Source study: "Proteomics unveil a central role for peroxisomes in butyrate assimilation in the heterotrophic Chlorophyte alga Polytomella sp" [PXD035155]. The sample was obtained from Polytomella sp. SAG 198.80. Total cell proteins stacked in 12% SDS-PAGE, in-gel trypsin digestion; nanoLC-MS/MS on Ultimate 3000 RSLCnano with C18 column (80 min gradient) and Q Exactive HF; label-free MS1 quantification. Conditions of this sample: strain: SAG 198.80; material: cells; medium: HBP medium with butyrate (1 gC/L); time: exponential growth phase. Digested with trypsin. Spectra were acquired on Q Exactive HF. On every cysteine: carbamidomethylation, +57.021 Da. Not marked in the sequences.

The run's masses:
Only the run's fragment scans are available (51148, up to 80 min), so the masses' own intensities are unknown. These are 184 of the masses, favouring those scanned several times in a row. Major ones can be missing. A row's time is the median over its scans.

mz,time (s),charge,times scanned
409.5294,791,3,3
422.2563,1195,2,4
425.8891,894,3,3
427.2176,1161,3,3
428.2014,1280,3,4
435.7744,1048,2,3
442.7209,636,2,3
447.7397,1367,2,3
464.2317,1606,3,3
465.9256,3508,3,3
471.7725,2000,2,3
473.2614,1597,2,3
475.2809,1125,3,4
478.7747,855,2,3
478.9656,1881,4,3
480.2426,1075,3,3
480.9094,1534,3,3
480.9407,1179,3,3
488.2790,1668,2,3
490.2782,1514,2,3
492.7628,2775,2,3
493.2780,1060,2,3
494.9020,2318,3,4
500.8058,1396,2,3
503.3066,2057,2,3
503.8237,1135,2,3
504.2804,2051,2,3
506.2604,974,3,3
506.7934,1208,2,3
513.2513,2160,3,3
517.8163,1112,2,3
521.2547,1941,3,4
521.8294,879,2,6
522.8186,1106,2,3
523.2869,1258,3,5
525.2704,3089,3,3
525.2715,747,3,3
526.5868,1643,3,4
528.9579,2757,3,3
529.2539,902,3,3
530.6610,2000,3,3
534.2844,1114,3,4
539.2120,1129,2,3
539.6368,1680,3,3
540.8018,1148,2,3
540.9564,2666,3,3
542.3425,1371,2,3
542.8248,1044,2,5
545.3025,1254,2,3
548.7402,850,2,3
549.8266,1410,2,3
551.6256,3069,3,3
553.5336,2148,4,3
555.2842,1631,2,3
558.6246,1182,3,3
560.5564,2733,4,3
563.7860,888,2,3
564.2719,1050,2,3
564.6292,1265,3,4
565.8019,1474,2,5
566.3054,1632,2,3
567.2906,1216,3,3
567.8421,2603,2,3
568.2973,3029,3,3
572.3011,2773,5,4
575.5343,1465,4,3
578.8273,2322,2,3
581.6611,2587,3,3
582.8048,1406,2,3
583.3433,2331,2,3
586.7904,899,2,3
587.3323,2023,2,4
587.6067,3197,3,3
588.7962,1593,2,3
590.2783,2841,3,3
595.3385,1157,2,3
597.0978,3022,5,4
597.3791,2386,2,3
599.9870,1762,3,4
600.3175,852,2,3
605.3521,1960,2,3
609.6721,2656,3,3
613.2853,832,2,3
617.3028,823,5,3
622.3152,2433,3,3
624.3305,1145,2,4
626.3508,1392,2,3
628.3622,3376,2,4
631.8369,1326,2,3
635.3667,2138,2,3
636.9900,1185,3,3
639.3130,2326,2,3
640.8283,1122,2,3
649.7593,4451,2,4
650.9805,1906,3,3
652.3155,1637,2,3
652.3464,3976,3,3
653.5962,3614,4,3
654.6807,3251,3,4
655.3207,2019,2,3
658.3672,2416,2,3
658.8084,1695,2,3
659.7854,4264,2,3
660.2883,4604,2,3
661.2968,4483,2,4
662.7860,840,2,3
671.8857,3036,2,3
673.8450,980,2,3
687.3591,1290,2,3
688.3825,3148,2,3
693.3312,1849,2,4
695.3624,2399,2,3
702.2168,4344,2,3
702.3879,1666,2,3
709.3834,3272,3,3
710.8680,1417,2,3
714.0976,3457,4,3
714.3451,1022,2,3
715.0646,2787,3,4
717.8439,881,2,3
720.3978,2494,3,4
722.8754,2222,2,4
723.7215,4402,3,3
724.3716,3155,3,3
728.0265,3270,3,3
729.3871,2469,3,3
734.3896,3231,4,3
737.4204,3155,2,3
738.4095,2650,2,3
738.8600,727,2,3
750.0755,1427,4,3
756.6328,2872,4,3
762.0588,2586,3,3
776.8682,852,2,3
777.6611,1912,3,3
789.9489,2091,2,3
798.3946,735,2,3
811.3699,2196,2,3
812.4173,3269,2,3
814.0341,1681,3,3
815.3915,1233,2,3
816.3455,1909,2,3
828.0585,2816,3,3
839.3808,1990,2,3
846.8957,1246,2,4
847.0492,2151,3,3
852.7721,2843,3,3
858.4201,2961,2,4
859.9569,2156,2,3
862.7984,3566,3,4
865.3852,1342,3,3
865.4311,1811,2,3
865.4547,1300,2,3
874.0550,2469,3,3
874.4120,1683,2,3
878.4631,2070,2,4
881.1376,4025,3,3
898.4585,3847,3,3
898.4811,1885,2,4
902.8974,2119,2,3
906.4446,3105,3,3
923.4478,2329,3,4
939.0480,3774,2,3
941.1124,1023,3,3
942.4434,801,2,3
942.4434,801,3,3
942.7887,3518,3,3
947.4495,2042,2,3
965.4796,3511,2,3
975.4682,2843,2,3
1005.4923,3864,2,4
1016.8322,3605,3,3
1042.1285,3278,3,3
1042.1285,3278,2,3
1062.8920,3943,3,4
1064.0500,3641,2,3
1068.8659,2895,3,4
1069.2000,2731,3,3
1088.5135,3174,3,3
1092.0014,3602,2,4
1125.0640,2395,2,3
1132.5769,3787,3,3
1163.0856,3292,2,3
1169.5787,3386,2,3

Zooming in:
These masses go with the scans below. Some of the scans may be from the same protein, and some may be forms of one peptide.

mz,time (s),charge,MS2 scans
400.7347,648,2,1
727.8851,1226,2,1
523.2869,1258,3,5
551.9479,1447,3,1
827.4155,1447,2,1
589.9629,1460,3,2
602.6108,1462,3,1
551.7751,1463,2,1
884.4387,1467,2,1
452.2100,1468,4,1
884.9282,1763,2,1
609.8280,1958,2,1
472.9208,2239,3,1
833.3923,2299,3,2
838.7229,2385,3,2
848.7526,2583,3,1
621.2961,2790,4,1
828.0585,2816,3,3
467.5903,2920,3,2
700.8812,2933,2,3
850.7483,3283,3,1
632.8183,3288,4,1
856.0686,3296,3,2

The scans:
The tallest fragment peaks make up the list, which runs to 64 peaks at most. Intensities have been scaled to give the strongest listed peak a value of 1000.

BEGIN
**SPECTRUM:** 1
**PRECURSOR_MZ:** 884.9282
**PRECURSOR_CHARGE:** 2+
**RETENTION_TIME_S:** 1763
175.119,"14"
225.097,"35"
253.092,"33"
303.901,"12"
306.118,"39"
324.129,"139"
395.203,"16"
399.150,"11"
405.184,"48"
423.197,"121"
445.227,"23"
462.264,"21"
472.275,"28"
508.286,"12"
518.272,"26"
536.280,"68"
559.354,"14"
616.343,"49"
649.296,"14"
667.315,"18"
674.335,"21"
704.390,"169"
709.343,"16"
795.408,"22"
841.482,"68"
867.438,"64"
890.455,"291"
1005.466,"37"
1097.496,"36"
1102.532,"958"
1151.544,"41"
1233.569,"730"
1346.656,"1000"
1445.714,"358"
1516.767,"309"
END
Sequence: N(deam)HAVIMPDADIESTVR (prob. 0.98)
Peak assignments: y_12 1346.656, y_10 1102.532, y_11 1233.569, y_13 1445.714, y_14 1516.767, y_8 890.455, y_6 704.390, b_3 324.129, b_4 423.197, b_5 536.280, b_4-H2O 405.184, b_3-H2O 306.118, a_2 225.097, b_2 253.092, b_5-H2O 518.272, y_4 462.264, b_6 667.315, a_4 395.203, y_1 175.119, a_5 508.286, int PDAD 399.150

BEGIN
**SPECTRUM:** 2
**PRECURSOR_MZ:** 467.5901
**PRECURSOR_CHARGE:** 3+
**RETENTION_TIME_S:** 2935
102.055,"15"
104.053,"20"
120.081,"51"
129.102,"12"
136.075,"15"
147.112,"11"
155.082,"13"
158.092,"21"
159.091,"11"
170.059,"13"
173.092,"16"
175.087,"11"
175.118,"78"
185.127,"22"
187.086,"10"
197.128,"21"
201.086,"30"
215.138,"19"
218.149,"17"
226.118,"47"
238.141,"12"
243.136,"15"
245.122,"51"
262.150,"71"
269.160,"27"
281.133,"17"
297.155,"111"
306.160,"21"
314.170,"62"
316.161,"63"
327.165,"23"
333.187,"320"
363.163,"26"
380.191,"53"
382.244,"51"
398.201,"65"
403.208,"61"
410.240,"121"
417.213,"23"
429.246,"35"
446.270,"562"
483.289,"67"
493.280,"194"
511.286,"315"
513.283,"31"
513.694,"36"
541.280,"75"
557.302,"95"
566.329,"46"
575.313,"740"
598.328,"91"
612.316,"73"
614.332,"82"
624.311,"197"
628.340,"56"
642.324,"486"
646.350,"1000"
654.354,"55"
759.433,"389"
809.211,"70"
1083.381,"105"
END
Sequence: TPGAALMLAELASR (prob. 0.99)
Peak assignments: y_6 646.350, y_5 575.313, y_4 446.270, b_7 642.324, y_7 759.433, y_3 333.187, b_6 511.286, b_7-H2O 624.311, b_6-H2O 493.280, int PGAAL 410.240, int PGAA 297.155, y_5-H2O 557.302, a_7 614.332, y_1 175.118, int PGAALM 541.280, y_2 262.150, a_6 483.289, b_5 398.201, y_3-NH3 316.161, int LAE 314.170, y_6-H2O 628.340, b_5-H2O 380.191, y_2-NH3 245.122, int PGA 226.118, y_4-NH3 429.246, int AE 201.086, b_4 327.165, int AL 185.127, y_1-NH3 158.092, M immonium 104.053, int AE-CO 173.092, E immonium 102.055, int PG 155.082

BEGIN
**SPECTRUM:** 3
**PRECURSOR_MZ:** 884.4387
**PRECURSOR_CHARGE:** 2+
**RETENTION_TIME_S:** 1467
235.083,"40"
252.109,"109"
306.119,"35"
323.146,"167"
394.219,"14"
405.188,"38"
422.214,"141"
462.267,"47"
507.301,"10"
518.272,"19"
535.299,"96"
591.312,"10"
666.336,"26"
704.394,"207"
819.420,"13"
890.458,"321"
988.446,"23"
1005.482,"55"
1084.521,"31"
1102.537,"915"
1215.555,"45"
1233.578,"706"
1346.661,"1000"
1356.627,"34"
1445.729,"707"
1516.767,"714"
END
Relative to scan 1, this peptide measures about 0.98 Da lighter. Shared peaks include scan 1's y_4, y_6, y_8, y_10, y_11, y_12, y_13 and y_14. Shifted by that mass: that scan's b_2 to 252.109, b_3 to 323.146, b_4 to 422.214, b_5 to 535.299, b_6 to 666.336.
Sequence: NHAVIMPDADIESTVR (prob. 0.99)
Peak assignments: y_12 1346.661, y_10 1102.537, y_14 1516.767, y_13 1445.729, y_11 1233.578, y_8 890.458, y_6 704.394, b_3 323.146, b_4 422.214, b_2 252.109, b_5 535.299, y_9 1005.482, y_4 462.267, b_2-NH3 235.083, b_4-NH3 405.188, b_3-NH3 306.119, y_10-H2O 1084.521, b_6 666.336, b_5-NH3 518.272, a_4 394.219, y_7 819.420, a_5 507.301, y_5 591.312

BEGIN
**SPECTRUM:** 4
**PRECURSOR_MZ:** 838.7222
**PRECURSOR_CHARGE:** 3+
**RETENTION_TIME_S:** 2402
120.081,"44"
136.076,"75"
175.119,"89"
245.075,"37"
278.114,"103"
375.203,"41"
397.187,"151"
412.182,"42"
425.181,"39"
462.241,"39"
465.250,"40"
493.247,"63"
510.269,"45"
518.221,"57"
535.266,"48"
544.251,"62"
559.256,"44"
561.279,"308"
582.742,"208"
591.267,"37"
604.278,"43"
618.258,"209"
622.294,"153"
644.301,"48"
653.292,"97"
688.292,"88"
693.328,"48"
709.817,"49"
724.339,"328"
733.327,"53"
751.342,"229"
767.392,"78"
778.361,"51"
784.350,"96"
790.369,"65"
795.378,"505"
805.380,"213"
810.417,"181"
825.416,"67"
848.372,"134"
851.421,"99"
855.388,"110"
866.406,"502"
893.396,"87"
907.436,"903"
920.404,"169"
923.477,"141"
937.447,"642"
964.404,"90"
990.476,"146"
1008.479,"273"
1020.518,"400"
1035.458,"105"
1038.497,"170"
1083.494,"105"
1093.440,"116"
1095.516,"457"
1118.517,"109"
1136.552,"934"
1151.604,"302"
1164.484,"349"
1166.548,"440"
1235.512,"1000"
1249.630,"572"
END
Sequence: APHSPDSEVDEAIASAAAAYPAW(diox)R (prob. 0.85)
Peak assignments: b_12 1235.512, y_8 937.447, y_6 795.378, y_7 866.406, y_10 1095.516, y_11 1166.548, b_11 1164.484, y_5 724.339, y_4 561.279, y_9 1008.479, b_12^2+ 618.258, b_11^2+ 582.742, b_9 920.404, y_1 175.119, Y immonium 136.076, y_4-NH3 544.251, b_10^2+ 518.221, y_6-NH3 778.361, int DE 245.075

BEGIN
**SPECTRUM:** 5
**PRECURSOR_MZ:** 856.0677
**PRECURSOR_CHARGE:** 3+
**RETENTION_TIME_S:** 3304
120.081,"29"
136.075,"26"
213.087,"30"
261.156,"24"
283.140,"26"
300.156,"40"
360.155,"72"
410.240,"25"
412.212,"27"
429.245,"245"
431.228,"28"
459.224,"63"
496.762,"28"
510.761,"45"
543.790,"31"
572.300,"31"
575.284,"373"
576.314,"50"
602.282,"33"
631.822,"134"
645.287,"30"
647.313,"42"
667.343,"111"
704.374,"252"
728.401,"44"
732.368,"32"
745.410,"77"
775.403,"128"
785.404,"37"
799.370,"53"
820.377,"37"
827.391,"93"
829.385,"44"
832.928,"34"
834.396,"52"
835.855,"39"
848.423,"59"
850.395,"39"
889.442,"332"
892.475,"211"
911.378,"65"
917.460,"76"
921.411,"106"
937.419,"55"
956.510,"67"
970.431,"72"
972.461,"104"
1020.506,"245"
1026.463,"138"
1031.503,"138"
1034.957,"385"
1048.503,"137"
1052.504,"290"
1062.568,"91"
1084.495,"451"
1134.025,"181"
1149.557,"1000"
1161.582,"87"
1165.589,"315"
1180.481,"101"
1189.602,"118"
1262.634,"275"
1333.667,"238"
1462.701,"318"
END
Sequence: unidentified

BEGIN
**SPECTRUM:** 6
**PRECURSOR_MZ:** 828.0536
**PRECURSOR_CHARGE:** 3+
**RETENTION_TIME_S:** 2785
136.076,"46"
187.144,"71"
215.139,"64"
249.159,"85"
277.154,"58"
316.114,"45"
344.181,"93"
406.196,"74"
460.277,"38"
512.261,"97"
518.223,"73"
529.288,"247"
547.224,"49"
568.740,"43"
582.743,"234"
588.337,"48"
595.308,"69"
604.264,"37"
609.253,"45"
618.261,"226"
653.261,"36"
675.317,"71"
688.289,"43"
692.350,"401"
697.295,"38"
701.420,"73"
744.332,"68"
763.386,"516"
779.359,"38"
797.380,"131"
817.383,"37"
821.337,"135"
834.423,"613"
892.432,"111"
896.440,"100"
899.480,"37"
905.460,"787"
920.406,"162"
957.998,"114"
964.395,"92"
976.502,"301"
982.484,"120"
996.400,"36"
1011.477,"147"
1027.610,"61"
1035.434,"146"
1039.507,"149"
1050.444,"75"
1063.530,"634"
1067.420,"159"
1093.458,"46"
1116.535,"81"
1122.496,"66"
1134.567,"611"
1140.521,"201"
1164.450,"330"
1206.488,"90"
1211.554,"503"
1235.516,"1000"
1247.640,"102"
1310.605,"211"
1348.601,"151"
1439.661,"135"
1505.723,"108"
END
Compared with scan 4, the neutral mass is about 32.01 Da lighter. Recurring here: scan 4's b_9, b_10^2+, b_11^2+, b_12 and b_12^2+. Shifted by that mass: that scan's y_5 to 692.350, y_6 to 763.386, y_8 to 905.460, y_10 to 1063.530, y_11 to 1134.567.
Sequence: APHSPDSEVDEAIASAAAAYPAWR (prob. 0.90)
Peak assignments: b_12 1235.516, y_8 905.460, y_10 1063.530, y_7 834.423, y_11 1134.567, y_6 763.386, y_5 692.350, y_9 976.502, y_4 529.288, b_11^2+ 582.743, b_12^2+ 618.261, b_9 920.406, b_13 1348.601, b_10 1035.434, b_8 821.337, y_12 1247.640, y_4-NH3 512.261, b_10^2+ 518.223, y_5-NH3 675.317, Y immonium 136.076, b_12-H2O^2+ 609.253, int DEA 316.114

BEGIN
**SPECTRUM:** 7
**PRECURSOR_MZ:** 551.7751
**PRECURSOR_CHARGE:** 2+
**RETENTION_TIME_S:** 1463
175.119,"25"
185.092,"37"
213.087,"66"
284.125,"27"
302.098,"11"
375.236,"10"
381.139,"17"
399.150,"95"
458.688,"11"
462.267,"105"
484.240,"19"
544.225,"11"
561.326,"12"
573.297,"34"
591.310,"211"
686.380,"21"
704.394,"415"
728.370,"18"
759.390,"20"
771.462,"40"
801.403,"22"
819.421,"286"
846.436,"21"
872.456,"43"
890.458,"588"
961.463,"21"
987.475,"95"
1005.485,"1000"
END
Compared with scan 3, the neutral mass is about 665.33 Da lighter. Recurring here: that scan's y_4, y_5, y_6, y_7, y_8 and y_9.
Sequence: PDADIESTVR (prob. 0.99)
Peak assignments: y_9 1005.485, y_8 890.458, y_6 704.394, y_7 819.421, y_5 591.310, y_4 462.267, b_4 399.150, y_9-H2O 987.475, b_2 213.087, a_2 185.092, y_5-H2O 573.297, b_3 284.125, y_1 175.119, y_6-H2O 686.380, b_4-H2O 381.139, int DAD 302.098, y_3 375.236

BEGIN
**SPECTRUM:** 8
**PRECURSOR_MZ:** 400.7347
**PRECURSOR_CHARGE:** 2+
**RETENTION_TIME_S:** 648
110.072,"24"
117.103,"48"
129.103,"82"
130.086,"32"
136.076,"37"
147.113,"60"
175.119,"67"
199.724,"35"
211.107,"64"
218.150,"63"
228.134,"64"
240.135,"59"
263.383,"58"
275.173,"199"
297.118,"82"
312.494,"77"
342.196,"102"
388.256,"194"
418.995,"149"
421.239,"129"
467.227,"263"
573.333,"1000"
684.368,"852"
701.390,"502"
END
Sequence: VQANLGAK (prob. 0.99)
Peak assignments: y_6 573.333, y_7-NH3 684.368, y_7 701.390, y_3 275.173, y_4 388.256, y_1-H2O 129.103, b_2 228.134, b_2-NH3 211.107, y_2 218.150, y_1 147.113, y_1-NH3 130.086

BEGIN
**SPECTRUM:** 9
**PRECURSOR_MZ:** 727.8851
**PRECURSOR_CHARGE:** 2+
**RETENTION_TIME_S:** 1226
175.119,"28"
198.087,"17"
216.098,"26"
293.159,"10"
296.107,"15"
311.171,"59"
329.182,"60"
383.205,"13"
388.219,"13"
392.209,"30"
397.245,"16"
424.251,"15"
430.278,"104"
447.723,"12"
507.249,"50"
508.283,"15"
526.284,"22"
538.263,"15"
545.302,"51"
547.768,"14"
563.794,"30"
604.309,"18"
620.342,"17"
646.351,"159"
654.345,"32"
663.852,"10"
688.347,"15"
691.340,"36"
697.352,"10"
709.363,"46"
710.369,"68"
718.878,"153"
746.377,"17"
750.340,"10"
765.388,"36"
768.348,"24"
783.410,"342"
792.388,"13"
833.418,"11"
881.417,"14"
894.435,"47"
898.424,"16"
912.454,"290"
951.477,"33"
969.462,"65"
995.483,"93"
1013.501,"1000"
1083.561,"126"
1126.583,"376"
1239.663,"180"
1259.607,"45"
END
Sequence: QSLITEHTDAIAR (prob. 0.99)
Peak assignments: y_9 1013.501, y_10 1126.583, y_7 783.410, y_8 912.454, y_11 1239.663, y_6 646.351, p-H2O^2+ 718.878, y_4 430.278, y_9-H2O 995.483, b_3 329.182, b_3-H2O 311.171, y_5 545.302, y_9^2+ 507.249, y_8-H2O 894.435, b_6-H2O 654.345, y_7^2+ 392.209, y_10^2+ 563.794, y_1 175.119, b_2 216.098, b_5-NH3 526.284, y_11^2+ 620.342, b_2-H2O 198.087, b_4-H2O 424.251, y_7-H2O^2+ 383.205, b_7-NH3 792.388, y_8-H2O^2+ 447.723, y_12^2+ 663.852

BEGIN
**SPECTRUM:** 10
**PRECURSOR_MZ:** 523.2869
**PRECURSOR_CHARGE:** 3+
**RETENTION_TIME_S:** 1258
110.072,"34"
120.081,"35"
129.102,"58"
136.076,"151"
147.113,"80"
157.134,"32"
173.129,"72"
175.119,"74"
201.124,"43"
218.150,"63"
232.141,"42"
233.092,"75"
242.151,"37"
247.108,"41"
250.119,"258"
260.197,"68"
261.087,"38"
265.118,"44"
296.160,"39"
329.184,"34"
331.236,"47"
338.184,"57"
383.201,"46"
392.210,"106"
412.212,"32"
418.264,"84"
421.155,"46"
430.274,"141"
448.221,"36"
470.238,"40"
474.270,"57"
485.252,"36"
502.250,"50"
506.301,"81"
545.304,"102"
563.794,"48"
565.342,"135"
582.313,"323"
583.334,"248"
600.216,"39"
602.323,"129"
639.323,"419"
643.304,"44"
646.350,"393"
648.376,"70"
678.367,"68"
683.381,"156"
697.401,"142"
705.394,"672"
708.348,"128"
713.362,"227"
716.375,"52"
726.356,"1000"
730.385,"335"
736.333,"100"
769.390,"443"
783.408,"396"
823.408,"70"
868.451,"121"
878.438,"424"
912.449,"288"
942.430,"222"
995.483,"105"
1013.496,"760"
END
Against scan 9, this peptide measures about 113.08 Da heavier. The peaks in common include that scan's y_4, y_5, y_6, y_7, y_7^2+, y_8, y_9 and y_10^2+. Shifted by that mass: scan 9's b_2 to 329.184 (b_3 here).
Sequence: LQSLITEHTDAIAR (prob. 0.99)
Peak assignments: y_9 1013.496, y_7 783.408, y_6 646.350, y_8 912.449, y_4 430.274, y_7^2+ 392.210, y_9-H2O 995.483, y_5 545.304, y_1 175.119, y_10^2+ 563.794, y_7-H2O^2+ 383.201, b_2 242.151, y_8-NH3^2+ 448.221, H immonium 110.072, b_3 329.184

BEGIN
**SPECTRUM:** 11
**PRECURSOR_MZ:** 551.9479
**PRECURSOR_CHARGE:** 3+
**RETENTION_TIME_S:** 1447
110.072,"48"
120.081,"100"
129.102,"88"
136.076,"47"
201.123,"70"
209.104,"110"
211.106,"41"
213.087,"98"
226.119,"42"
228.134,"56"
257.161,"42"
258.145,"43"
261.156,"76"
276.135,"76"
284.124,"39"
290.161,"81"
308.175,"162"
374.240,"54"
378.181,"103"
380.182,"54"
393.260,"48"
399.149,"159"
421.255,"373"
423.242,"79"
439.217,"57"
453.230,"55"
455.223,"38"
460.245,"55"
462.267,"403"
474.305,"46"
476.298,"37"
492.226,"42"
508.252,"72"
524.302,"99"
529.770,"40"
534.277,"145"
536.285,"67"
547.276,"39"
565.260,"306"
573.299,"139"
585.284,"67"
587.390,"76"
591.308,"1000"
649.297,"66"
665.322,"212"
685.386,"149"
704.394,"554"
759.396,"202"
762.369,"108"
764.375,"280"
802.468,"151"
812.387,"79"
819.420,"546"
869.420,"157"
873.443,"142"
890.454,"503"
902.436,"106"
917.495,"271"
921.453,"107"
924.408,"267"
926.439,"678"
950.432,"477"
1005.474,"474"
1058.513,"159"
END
Compared with scan 3, this peptide measures about 114.04 Da lighter. The peaks in common include that scan's y_4, y_5, y_6, y_7, y_8 and y_9. Shifted by that mass: scan 3's b_3 to 209.104 (b_2 here), b_4 to 308.175 (b_3 here), b_5 to 421.255 (b_4 here).
Sequence: HAVIMPDADIESTVR (prob. 0.99)
Peak assignments: y_5 591.308, y_6 704.394, y_7 819.420, y_8 890.454, b_9 950.432, y_9 1005.474, y_4 462.267, b_4 421.255, b_7 764.375, y_12-NH3^2+ 665.322, b_3 308.175, int PDAD 399.149, b_5-H2O 534.277, y_8-NH3 873.443, y_5-H2O 573.299, b_2 209.104, int PD 213.087, b_3-H2O 290.161, int TV 201.123, H immonium 110.072, a_4 393.260, y_2-NH3 257.161, int PDA 284.124

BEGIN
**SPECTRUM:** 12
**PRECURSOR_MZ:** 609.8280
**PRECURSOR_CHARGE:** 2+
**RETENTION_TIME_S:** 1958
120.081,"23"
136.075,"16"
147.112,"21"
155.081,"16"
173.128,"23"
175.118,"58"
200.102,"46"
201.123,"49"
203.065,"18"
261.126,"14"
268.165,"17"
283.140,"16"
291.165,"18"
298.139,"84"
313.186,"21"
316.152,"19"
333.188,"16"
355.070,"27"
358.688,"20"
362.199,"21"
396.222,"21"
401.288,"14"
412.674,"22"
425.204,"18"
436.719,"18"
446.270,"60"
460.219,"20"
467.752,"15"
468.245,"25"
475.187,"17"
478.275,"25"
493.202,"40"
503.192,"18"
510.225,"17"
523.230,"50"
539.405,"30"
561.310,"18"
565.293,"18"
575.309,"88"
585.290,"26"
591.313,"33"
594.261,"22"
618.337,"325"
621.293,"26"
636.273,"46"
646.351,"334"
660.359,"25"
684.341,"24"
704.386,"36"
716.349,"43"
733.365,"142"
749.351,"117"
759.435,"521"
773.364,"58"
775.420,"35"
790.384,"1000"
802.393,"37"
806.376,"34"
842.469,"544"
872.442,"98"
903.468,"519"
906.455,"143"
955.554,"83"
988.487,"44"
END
Relative to scan 2, this peptide measures about 182.11 Da lighter. The peaks in common include that scan's y_1, y_3, y_4, y_5, y_6 and y_7. Moved by the same mass: scan 2's b_7 to 460.219 (b_5 here).
Sequence: GAALM(ox)LAELASR (prob. 0.99)
Peak assignments: y_8-CH4SO 842.469, y_7 759.435, y_6 646.351, y_8 906.455, y_5 575.309, y_9-CH4SO 955.554, y_4 446.270, y_1 175.118, b_3 200.102, b_5-CH4SO 396.222, b_4 313.186, b_5 460.219, y_3 333.188

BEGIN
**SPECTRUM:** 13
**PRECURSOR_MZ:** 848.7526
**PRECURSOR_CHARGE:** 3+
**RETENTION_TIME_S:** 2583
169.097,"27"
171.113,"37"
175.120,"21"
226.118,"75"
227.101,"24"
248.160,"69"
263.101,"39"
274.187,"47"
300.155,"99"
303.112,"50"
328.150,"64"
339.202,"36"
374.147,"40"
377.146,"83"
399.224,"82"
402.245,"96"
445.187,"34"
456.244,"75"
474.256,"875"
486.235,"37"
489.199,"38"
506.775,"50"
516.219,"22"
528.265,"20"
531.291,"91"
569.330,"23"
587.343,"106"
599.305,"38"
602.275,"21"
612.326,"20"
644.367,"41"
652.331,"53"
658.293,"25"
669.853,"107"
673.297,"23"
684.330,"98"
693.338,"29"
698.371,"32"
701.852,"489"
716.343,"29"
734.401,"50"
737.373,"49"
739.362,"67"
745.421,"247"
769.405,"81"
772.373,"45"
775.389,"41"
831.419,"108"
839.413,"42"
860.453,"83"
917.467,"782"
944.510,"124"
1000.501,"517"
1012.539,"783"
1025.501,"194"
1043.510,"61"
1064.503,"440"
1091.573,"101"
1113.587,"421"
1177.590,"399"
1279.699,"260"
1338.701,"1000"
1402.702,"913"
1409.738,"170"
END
Sequence: GLEVVEAACAAAPQLM(ox)GDTIEGVAR (prob. 0.98)
Peak assignments: y_13-CH4SO 1338.701, y_13 1402.702, y_9 917.467, y_10-CH4SO 1000.501, y_13^2+ 701.852, y_10 1064.503, y_11-CH4SO 1113.587, y_11 1177.590, y_7 745.421, y_14-CH4SO 1409.738, y_13-CH4SO^2+ 669.853, b_3 300.155, y_4 402.245, y_5 531.291, y_8 860.453, b_4 399.224, b_8 769.405, int AAC 303.112, y_14^2+ 737.373, y_6 644.367, int AACA 374.147, b_2 171.113, int PQLM(ox) 486.235, int PQL 339.202, b_7 698.371, y_13-NH3^2+ 693.338, y_1 175.120

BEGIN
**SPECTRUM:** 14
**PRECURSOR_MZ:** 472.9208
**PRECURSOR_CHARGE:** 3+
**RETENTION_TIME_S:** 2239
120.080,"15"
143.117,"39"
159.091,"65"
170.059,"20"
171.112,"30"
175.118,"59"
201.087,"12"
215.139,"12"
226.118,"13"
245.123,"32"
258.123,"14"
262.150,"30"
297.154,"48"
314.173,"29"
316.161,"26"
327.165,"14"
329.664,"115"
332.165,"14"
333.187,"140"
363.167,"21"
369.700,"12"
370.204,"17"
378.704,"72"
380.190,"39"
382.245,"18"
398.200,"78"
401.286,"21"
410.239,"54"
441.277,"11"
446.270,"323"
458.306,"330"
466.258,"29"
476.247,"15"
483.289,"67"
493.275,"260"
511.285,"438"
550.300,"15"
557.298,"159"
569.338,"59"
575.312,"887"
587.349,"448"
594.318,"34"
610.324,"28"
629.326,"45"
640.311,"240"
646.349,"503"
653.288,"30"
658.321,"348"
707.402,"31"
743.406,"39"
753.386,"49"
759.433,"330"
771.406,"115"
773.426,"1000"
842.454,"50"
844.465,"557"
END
Compared with scan 2, this peptide measures about 15.99 Da heavier. Recurring here: that scan's b_6, y_1, y_2, y_3, y_4, y_5, y_6 and y_7. Shifted by that mass: scan 2's b_7 to 658.321.
Sequence: TPGAALM(ox)LAELASR (prob. 0.99)
Peak assignments: y_5 575.312, y_6 646.349, b_6 511.285, b_7 658.321, y_7 759.433, y_4 446.270, b_6-H2O 493.275, b_7-H2O 640.311, y_5-H2O 557.298, y_3 333.187, b_8 771.406, b_5 398.200, a_6 483.289, y_1 175.118, int PGAAL 410.239, int PGAA 297.154, y_6-NH3 629.326, a_8 743.406, b_5-H2O 380.190, b_7-CH4SO 594.318, y_2-NH3 245.123, b_8-CH4SO 707.402, y_2 262.150, a_2 171.112, y_3-NH3 316.161, a_5 370.204, b_4 327.165, int ALM(ox) 332.165, int PGA 226.118, int AE 201.087
Probably co-isolated: VAWEGLLR, charge 2, m/z 472.27; its peaks: y_3 401.286, y_4 458.306, y_5 587.349, y_6 773.426, y_7 844.465

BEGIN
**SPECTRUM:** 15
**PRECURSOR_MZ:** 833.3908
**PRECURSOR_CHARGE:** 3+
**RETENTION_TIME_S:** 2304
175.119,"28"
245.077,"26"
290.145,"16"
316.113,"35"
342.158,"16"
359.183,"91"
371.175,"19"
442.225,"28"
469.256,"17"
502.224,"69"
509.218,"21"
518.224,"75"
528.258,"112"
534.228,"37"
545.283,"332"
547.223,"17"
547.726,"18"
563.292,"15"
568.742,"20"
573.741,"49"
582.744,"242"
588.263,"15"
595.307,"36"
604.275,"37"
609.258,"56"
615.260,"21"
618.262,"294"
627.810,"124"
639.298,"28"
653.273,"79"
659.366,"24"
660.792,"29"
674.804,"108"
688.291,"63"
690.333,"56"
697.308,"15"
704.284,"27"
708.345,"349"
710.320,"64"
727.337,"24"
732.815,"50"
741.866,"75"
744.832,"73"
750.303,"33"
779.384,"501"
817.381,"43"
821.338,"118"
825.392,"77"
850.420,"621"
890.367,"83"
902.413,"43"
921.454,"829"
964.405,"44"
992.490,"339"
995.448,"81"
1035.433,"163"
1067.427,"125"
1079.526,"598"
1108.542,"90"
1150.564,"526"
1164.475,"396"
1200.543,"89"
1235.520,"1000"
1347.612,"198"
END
Compared with scan 6, this peptide measures about 16.01 Da heavier. Shared peaks include that scan's b_8, b_10, b_10^2+, b_11^2+, b_12 and b_12^2+. Shifted by that mass: that scan's y_5 to 708.345, y_6 to 779.384, y_7 to 850.420, y_8 to 921.454, y_10 to 1079.526.
Sequence: APHSPDSEVDEAIASAAAAYPAW(ox)R (prob. 0.70)
Peak assignments: b_12 1235.520, y_8 921.454, y_7 850.420, y_10 1079.526, y_11 1150.564, y_6 779.384, b_11 1164.475, y_5 708.345, y_9 992.490, y_4 545.283, b_12^2+ 618.262, b_11^2+ 582.744, b_10 1035.433, b_8 821.338, y_4-NH3 528.258, b_13^2+ 674.804, y_2-H2O 359.183, b_10^2+ 518.224, b_15-H2O^2+ 744.832, b_14^2+ 710.320, b_12-H2O^2+ 609.258, b_11-H2O^2+ 573.741, int PHSPD 534.228, int DEA 316.113, y_1 175.119, int DE 245.077, b_10-H2O^2+ 509.218

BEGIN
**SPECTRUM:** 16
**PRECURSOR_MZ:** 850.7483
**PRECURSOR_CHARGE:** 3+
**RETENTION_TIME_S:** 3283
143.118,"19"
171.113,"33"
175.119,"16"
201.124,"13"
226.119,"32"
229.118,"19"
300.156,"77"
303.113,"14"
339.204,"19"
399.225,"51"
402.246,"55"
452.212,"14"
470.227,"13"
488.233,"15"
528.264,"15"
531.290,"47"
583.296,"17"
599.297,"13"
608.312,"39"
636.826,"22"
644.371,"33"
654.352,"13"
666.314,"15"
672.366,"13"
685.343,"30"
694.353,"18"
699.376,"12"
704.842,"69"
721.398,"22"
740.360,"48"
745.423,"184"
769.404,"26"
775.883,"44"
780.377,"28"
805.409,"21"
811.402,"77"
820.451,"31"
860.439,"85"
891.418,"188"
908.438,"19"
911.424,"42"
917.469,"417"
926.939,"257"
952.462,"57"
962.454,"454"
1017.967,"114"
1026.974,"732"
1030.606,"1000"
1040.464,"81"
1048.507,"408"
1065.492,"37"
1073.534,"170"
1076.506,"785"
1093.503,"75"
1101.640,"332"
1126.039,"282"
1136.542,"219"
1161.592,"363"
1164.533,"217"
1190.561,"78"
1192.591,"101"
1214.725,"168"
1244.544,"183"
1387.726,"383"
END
Sequence: unidentified

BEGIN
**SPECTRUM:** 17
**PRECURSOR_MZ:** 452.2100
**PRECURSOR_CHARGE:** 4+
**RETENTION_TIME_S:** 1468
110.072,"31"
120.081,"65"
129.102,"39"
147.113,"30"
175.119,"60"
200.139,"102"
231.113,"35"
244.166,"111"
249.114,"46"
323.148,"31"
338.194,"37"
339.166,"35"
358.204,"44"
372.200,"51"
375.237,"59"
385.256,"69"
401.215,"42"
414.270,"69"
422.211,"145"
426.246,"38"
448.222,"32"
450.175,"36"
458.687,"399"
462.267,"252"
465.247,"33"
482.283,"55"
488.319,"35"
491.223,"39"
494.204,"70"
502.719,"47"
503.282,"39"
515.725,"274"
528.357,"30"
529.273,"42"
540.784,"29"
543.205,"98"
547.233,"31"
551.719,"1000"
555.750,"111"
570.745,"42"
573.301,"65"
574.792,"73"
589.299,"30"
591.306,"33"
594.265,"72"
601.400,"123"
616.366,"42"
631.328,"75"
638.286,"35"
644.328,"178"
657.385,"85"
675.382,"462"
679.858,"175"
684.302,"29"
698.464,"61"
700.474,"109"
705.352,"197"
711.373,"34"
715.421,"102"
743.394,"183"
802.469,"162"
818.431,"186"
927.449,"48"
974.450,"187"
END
Compared with scan 3, this peptide measures about 37.95 Da heavier. Recurring here: that scan's b_3, b_4, y_4 and y_5.
Sequence: NHAVIMPDADIESTVR and a calcium ion in place of two protons (+37.947 Da), position not fixed by the fragments (prob. 0.90)
Peak assignments: b_10^2+ 551.719, b_8^2+ 458.687, y_4 462.267, b_4 422.211, b_10-NH3^2+ 543.205, b_9^2+ 494.204, y_5-H2O 573.301, y_1 175.119, y_3 375.237, y_3-NH3 358.204, y_10^2+ 570.745, y_7-H2O^2+ 401.215, b_8-NH3^2+ 450.175, y_5 591.306, b_3 323.148, H immonium 110.072, y_12-NH3^2+ 684.302

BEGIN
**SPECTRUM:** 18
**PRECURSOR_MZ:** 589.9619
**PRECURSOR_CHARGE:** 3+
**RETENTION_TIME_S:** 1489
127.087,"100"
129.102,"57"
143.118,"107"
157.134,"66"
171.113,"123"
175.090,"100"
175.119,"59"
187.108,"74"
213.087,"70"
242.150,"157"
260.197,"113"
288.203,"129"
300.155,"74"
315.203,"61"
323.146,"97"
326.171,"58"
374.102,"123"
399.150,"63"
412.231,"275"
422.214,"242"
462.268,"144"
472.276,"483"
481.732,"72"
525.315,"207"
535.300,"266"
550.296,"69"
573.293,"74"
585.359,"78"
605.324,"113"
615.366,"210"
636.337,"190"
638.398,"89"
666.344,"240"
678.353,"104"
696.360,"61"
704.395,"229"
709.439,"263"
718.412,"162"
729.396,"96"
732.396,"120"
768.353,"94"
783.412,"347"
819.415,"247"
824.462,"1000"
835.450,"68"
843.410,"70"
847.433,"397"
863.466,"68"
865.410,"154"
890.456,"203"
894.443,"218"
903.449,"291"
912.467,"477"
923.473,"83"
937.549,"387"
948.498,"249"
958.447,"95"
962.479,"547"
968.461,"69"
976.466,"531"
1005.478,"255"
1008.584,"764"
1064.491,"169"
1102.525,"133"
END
Same neutral mass as scan 3, in a different charge state and at about the same time. Recurring here: scan 3's b_5, b_6, y_4, y_6, y_7, y_8, y_9 and y_10.
Sequence: NHAVIMPDADIESTVR (prob. 0.99)
Peak assignments: b_5 535.300, y_9 1005.478, y_7 819.415, b_4 422.214, b_6 666.344, y_6 704.395, y_8 890.456, b_10 1064.491, y_4 462.268, y_10 1102.525, b_3 323.146, y_5-H2O 573.293, y_1 175.119

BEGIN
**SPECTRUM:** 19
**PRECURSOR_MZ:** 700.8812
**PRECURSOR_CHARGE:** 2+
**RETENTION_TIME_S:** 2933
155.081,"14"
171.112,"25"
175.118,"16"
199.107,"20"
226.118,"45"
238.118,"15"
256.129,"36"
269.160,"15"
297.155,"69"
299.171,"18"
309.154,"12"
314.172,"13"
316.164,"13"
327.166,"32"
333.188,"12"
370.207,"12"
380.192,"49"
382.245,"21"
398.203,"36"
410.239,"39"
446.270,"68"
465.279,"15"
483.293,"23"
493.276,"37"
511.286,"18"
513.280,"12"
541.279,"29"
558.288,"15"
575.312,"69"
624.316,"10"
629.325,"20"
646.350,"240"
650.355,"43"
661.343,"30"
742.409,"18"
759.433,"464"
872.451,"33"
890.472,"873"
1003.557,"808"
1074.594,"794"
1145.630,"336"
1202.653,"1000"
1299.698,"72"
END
The same neutral mass as scan 2, at another charge and at about the same time. Recurring here: that scan's b_5, b_6, y_1, y_3, y_4, y_5, y_6 and y_7.
Sequence: TPGAALMLAELASR (prob. 0.99)
Peak assignments: y_12 1202.653, y_8 890.472, y_9 1003.557, y_10 1074.594, y_7 759.433, y_11 1145.630, y_6 646.350, y_13 1299.698, y_5 575.312, int PGAA 297.155, y_4 446.270, b_5-H2O 380.192, int PGA 226.118, y_13^2+ 650.355, int PGAAL 410.239, b_6-H2O 493.276, b_3 256.129, b_5 398.203, b_4 327.166, int PGAALM 541.279, a_2 171.112, a_6 483.293, y_6-NH3 629.325, b_2 199.107, b_6 511.286, y_7-NH3 742.409, a_4 299.171, y_1 175.118, b_3-H2O 238.118, y_5-NH3 558.288, int PG 155.081, int LAE 314.172, y_3-NH3 316.164, y_3 333.188, b_4-H2O 309.154, a_5 370.207, b_7-H2O 624.316

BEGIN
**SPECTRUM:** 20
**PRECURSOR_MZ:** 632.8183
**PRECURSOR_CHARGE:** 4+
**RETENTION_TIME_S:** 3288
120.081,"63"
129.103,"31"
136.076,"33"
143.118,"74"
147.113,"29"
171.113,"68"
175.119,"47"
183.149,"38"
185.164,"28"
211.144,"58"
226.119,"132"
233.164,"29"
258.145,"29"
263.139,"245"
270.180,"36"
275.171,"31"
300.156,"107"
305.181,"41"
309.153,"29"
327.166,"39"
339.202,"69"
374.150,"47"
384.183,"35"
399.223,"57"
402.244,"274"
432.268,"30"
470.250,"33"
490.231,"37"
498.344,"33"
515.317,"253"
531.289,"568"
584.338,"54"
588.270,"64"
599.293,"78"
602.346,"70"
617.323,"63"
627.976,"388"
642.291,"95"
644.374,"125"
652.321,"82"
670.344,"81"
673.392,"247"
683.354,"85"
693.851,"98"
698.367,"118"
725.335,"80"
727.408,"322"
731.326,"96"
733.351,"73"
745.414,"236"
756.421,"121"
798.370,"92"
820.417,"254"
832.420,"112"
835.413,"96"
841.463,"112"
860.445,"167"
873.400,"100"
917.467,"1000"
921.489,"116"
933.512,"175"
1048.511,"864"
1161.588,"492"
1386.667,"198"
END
Compared with scan 13, the neutral mass is about 15.99 Da lighter. The peaks in common include scan 13's b_7, y_1, y_4, y_5, y_6, y_7, y_8 and y_9. Shifted by that mass, divided by the ion's charge: that scan's y_10 to 1048.511, y_11 to 1161.588, y_13^2+ to 693.851.
Sequence: GLEVVEAACAAAPQLMGDTIEGVAR (prob. 0.99)
Peak assignments: y_9 917.467, y_10 1048.511, y_5 531.289, y_11 1161.588, y_7-H2O 727.408, y_4 402.244, y_7 745.414, y_8 860.445, int PQ 226.119, y_6 644.374, b_7 698.367, b_3 300.156, y_13^2+ 693.851, int PQLMGD 642.291, a_2 143.118, int PQL 339.202, b_2 171.113, b_4 399.223, int AACA 374.150, y_1 175.119

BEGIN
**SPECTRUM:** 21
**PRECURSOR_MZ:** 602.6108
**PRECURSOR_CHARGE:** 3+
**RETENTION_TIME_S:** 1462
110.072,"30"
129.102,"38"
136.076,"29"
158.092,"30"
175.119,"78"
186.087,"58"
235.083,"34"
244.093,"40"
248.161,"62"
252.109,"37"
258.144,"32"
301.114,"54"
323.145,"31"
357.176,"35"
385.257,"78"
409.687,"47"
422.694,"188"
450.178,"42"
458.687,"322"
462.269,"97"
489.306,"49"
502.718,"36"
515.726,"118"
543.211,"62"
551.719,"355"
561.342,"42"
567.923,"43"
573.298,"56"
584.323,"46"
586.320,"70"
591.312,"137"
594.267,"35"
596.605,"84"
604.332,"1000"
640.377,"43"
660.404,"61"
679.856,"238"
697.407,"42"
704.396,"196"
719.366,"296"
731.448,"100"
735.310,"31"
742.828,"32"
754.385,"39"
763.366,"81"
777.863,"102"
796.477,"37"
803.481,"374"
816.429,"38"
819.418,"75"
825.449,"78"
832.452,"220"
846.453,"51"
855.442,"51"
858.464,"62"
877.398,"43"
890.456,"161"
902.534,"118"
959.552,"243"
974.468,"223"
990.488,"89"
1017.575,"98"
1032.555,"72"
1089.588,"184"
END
Same neutral mass as scan 17, in a different charge state and at about the same time. Shared peaks include that scan's b_3, b_8^2+, b_10^2+, y_1, y_4 and y_5.
Sequence: NHAVIMPDADIESTVR + a calcium ion in place of two protons (+37.947 Da) (site open) (prob. 0.90)
Peak assignments: b_10^2+ 551.719, b_8^2+ 458.687, y_6 704.396, y_8 890.456, y_5 591.312, y_14^2+ 777.863, y_4 462.269, p-H2O^3+ 596.605, y_1 175.119, y_7 819.418, b_10-NH3^2+ 543.211, y_5-H2O 573.298, b_8-NH3^2+ 450.178, b_2 252.109, b_2-NH3 235.083, b_3 323.145, y_1-NH3 158.092, H immonium 110.072

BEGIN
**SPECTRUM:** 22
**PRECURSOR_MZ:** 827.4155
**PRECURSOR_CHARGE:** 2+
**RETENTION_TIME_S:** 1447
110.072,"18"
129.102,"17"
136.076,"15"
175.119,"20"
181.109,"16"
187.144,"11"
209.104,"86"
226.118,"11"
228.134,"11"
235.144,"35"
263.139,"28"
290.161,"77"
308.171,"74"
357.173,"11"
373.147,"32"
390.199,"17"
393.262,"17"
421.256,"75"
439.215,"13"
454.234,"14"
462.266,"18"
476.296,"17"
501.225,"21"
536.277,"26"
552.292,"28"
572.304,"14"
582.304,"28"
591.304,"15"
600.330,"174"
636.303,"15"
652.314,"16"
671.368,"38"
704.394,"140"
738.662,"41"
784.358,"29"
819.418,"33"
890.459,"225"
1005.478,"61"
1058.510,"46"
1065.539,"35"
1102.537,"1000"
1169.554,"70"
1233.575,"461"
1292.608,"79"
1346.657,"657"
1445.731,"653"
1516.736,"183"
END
Same neutral mass as scan 11, in a different charge state and at about the same time. Shared peaks include scan 11's b_3, b_4, y_4, y_5, y_6, y_7, y_8 and y_9.
Sequence: HAVIMPDADIESTVR (prob. 0.99)
Peak assignments: y_10 1102.537, y_12 1346.657, y_13 1445.731, y_11 1233.575, y_8 890.459, y_6 704.394, b_2 209.104, b_3-H2O 290.161, b_4 421.256, b_3 308.171, y_9 1005.478, y_7 819.418, b_5 552.292, y_1 175.119, y_4 462.266, H immonium 110.072, a_4 393.262, a_2 181.109, y_5 591.304

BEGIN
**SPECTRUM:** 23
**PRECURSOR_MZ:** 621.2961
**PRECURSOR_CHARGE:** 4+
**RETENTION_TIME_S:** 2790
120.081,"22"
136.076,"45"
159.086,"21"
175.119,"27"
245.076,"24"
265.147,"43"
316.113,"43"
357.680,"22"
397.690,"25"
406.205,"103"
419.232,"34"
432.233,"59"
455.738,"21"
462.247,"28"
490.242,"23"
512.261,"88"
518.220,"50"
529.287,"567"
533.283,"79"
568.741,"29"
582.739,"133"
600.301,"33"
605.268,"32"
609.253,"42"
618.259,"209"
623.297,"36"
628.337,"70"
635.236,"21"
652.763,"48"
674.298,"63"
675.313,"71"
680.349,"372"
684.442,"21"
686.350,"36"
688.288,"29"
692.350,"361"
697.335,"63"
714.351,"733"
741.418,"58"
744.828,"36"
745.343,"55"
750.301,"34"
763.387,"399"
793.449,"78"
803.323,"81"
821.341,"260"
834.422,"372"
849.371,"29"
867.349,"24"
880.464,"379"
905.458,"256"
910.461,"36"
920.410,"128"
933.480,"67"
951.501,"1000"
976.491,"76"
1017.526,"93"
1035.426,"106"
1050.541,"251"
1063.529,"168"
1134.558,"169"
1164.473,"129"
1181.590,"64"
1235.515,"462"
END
Same neutral mass as scan 6, in a different charge state and at about the same time. The peaks in common include that scan's y_4, y_5, y_6, y_7, y_8, y_9, y_10 and y_11.
Sequence: APHSPDSEVDEAIASAAAAYPAWR (prob. 0.99)
Peak assignments: y_4 529.287, b_12 1235.515, y_6 763.387, y_7 834.422, y_5 692.350, b_8 821.341, y_8 905.458, b_12^2+ 618.259, y_11 1134.558, y_10 1063.529, b_11^2+ 582.739, b_11 1164.473, b_9 920.410, b_10 1035.426, y_4-NH3 512.261, b_8-H2O 803.323, y_9 976.491, y_3 432.233, b_10^2+ 518.220, Y immonium 136.076, y_4^2+ 265.147, int DEA 316.113, b_12-H2O^2+ 609.253, b_15-H2O^2+ 744.828, b_6 605.268, a_5 462.247, y_1 175.119, int DE 245.076, b_5 490.242

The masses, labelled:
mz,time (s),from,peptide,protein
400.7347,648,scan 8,VQANLGAK,methylmalonate-semialdehyde dehydrogenase (CoA acylating) (A0A7S0UIT6)
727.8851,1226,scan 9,QSLITEHTDAIAR,methylmalonate-semialdehyde dehydrogenase (CoA acylating) (A0A7S0UIT6)
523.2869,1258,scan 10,LQSLITEHTDAIAR,methylmalonate-semialdehyde dehydrogenase (CoA acylating) (A0A7S0UIT6)
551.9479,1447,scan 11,HAVIMPDADIESTVR,methylmalonate-semialdehyde dehydrogenase (CoA acylating) (A0A7S0UIT6)
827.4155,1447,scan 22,HAVIMPDADIESTVR,methylmalonate-semialdehyde dehydrogenase (CoA acylating) (A0A7S0UIT6)
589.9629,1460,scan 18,NHAVIMPDADIESTVR,methylmalonate-semialdehyde dehydrogenase (CoA acylating) (A0A7S0UIT6)
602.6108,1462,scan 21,NHAVIMPDADIESTVR with a calcium ion in place of two protons (+37.947 Da); the site is not settled,methylmalonate-semialdehyde dehydrogenase (CoA acylating) (A0A7S0UIT6)
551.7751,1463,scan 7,PDADIESTVR,methylmalonate-semialdehyde dehydrogenase (CoA acylating) (A0A7S0UIT6)
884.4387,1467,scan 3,NHAVIMPDADIESTVR,methylmalonate-semialdehyde dehydrogenase (CoA acylating) (A0A7S0UIT6)
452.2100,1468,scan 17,"NHAVIMPDADIESTVR plus a calcium ion in place of two protons (+37.947 Da), site not determined",methylmalonate-semialdehyde dehydrogenase (CoA acylating) (A0A7S0UIT6)
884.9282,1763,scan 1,N(deam)HAVIMPDADIESTVR,methylmalonate-semialdehyde dehydrogenase (CoA acylating) (A0A7S0UIT6)
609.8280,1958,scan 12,GAALM(ox)LAELASR,methylmalonate-semialdehyde dehydrogenase (CoA acylating) (A0A7S0UIT6)
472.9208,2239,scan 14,TPGAALM(ox)LAELASR,methylmalonate-semialdehyde dehydrogenase (CoA acylating) (A0A7S0UIT6)
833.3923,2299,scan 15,APHSPDSEVDEAIASAAAAYPAW(ox)R (uncertain),"methylmalonate-semialdehyde dehydrogenase (CoA acylating) (A0A7S0UIT6), if the peptide is right"
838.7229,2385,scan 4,APHSPDSEVDEAIASAAAAYPAW(diox)R,methylmalonate-semialdehyde dehydrogenase (CoA acylating) (A0A7S0UIT6)
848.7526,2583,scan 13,GLEVVEAACAAAPQLM(ox)GDTIEGVAR,methylmalonate-semialdehyde dehydrogenase (CoA acylating) (A0A7S0UIT6)
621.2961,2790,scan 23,APHSPDSEVDEAIASAAAAYPAWR,methylmalonate-semialdehyde dehydrogenase (CoA acylating) (A0A7S0UIT6)
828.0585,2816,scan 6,APHSPDSEVDEAIASAAAAYPAWR,methylmalonate-semialdehyde dehydrogenase (CoA acylating) (A0A7S0UIT6)
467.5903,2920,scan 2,TPGAALMLAELASR,methylmalonate-semialdehyde dehydrogenase (CoA acylating) (A0A7S0UIT6)
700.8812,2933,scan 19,TPGAALMLAELASR,methylmalonate-semialdehyde dehydrogenase (CoA acylating) (A0A7S0UIT6)
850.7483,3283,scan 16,no label,-
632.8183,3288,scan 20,GLEVVEAACAAAPQLMGDTIEGVAR,methylmalonate-semialdehyde dehydrogenase (CoA acylating) (A0A7S0UIT6)
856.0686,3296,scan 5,no label,-

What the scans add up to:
- Scans 1, 2, 3, 4, 6, 7, 8, 9, 10, 11, 12, 13, 14, 17, 18, 19, 20, 21, 22 and 23: 10 peptides of methylmalonate-semialdehyde dehydrogenase (CoA acylating) (PPAR00522_LOCUS416, A0A7S0UIT6, Polytomella parva). These scans cover residues 73-96, 110-123, 143-167, 216-229 and 289-312 of its 574 residues. Scan 15 may belong here too.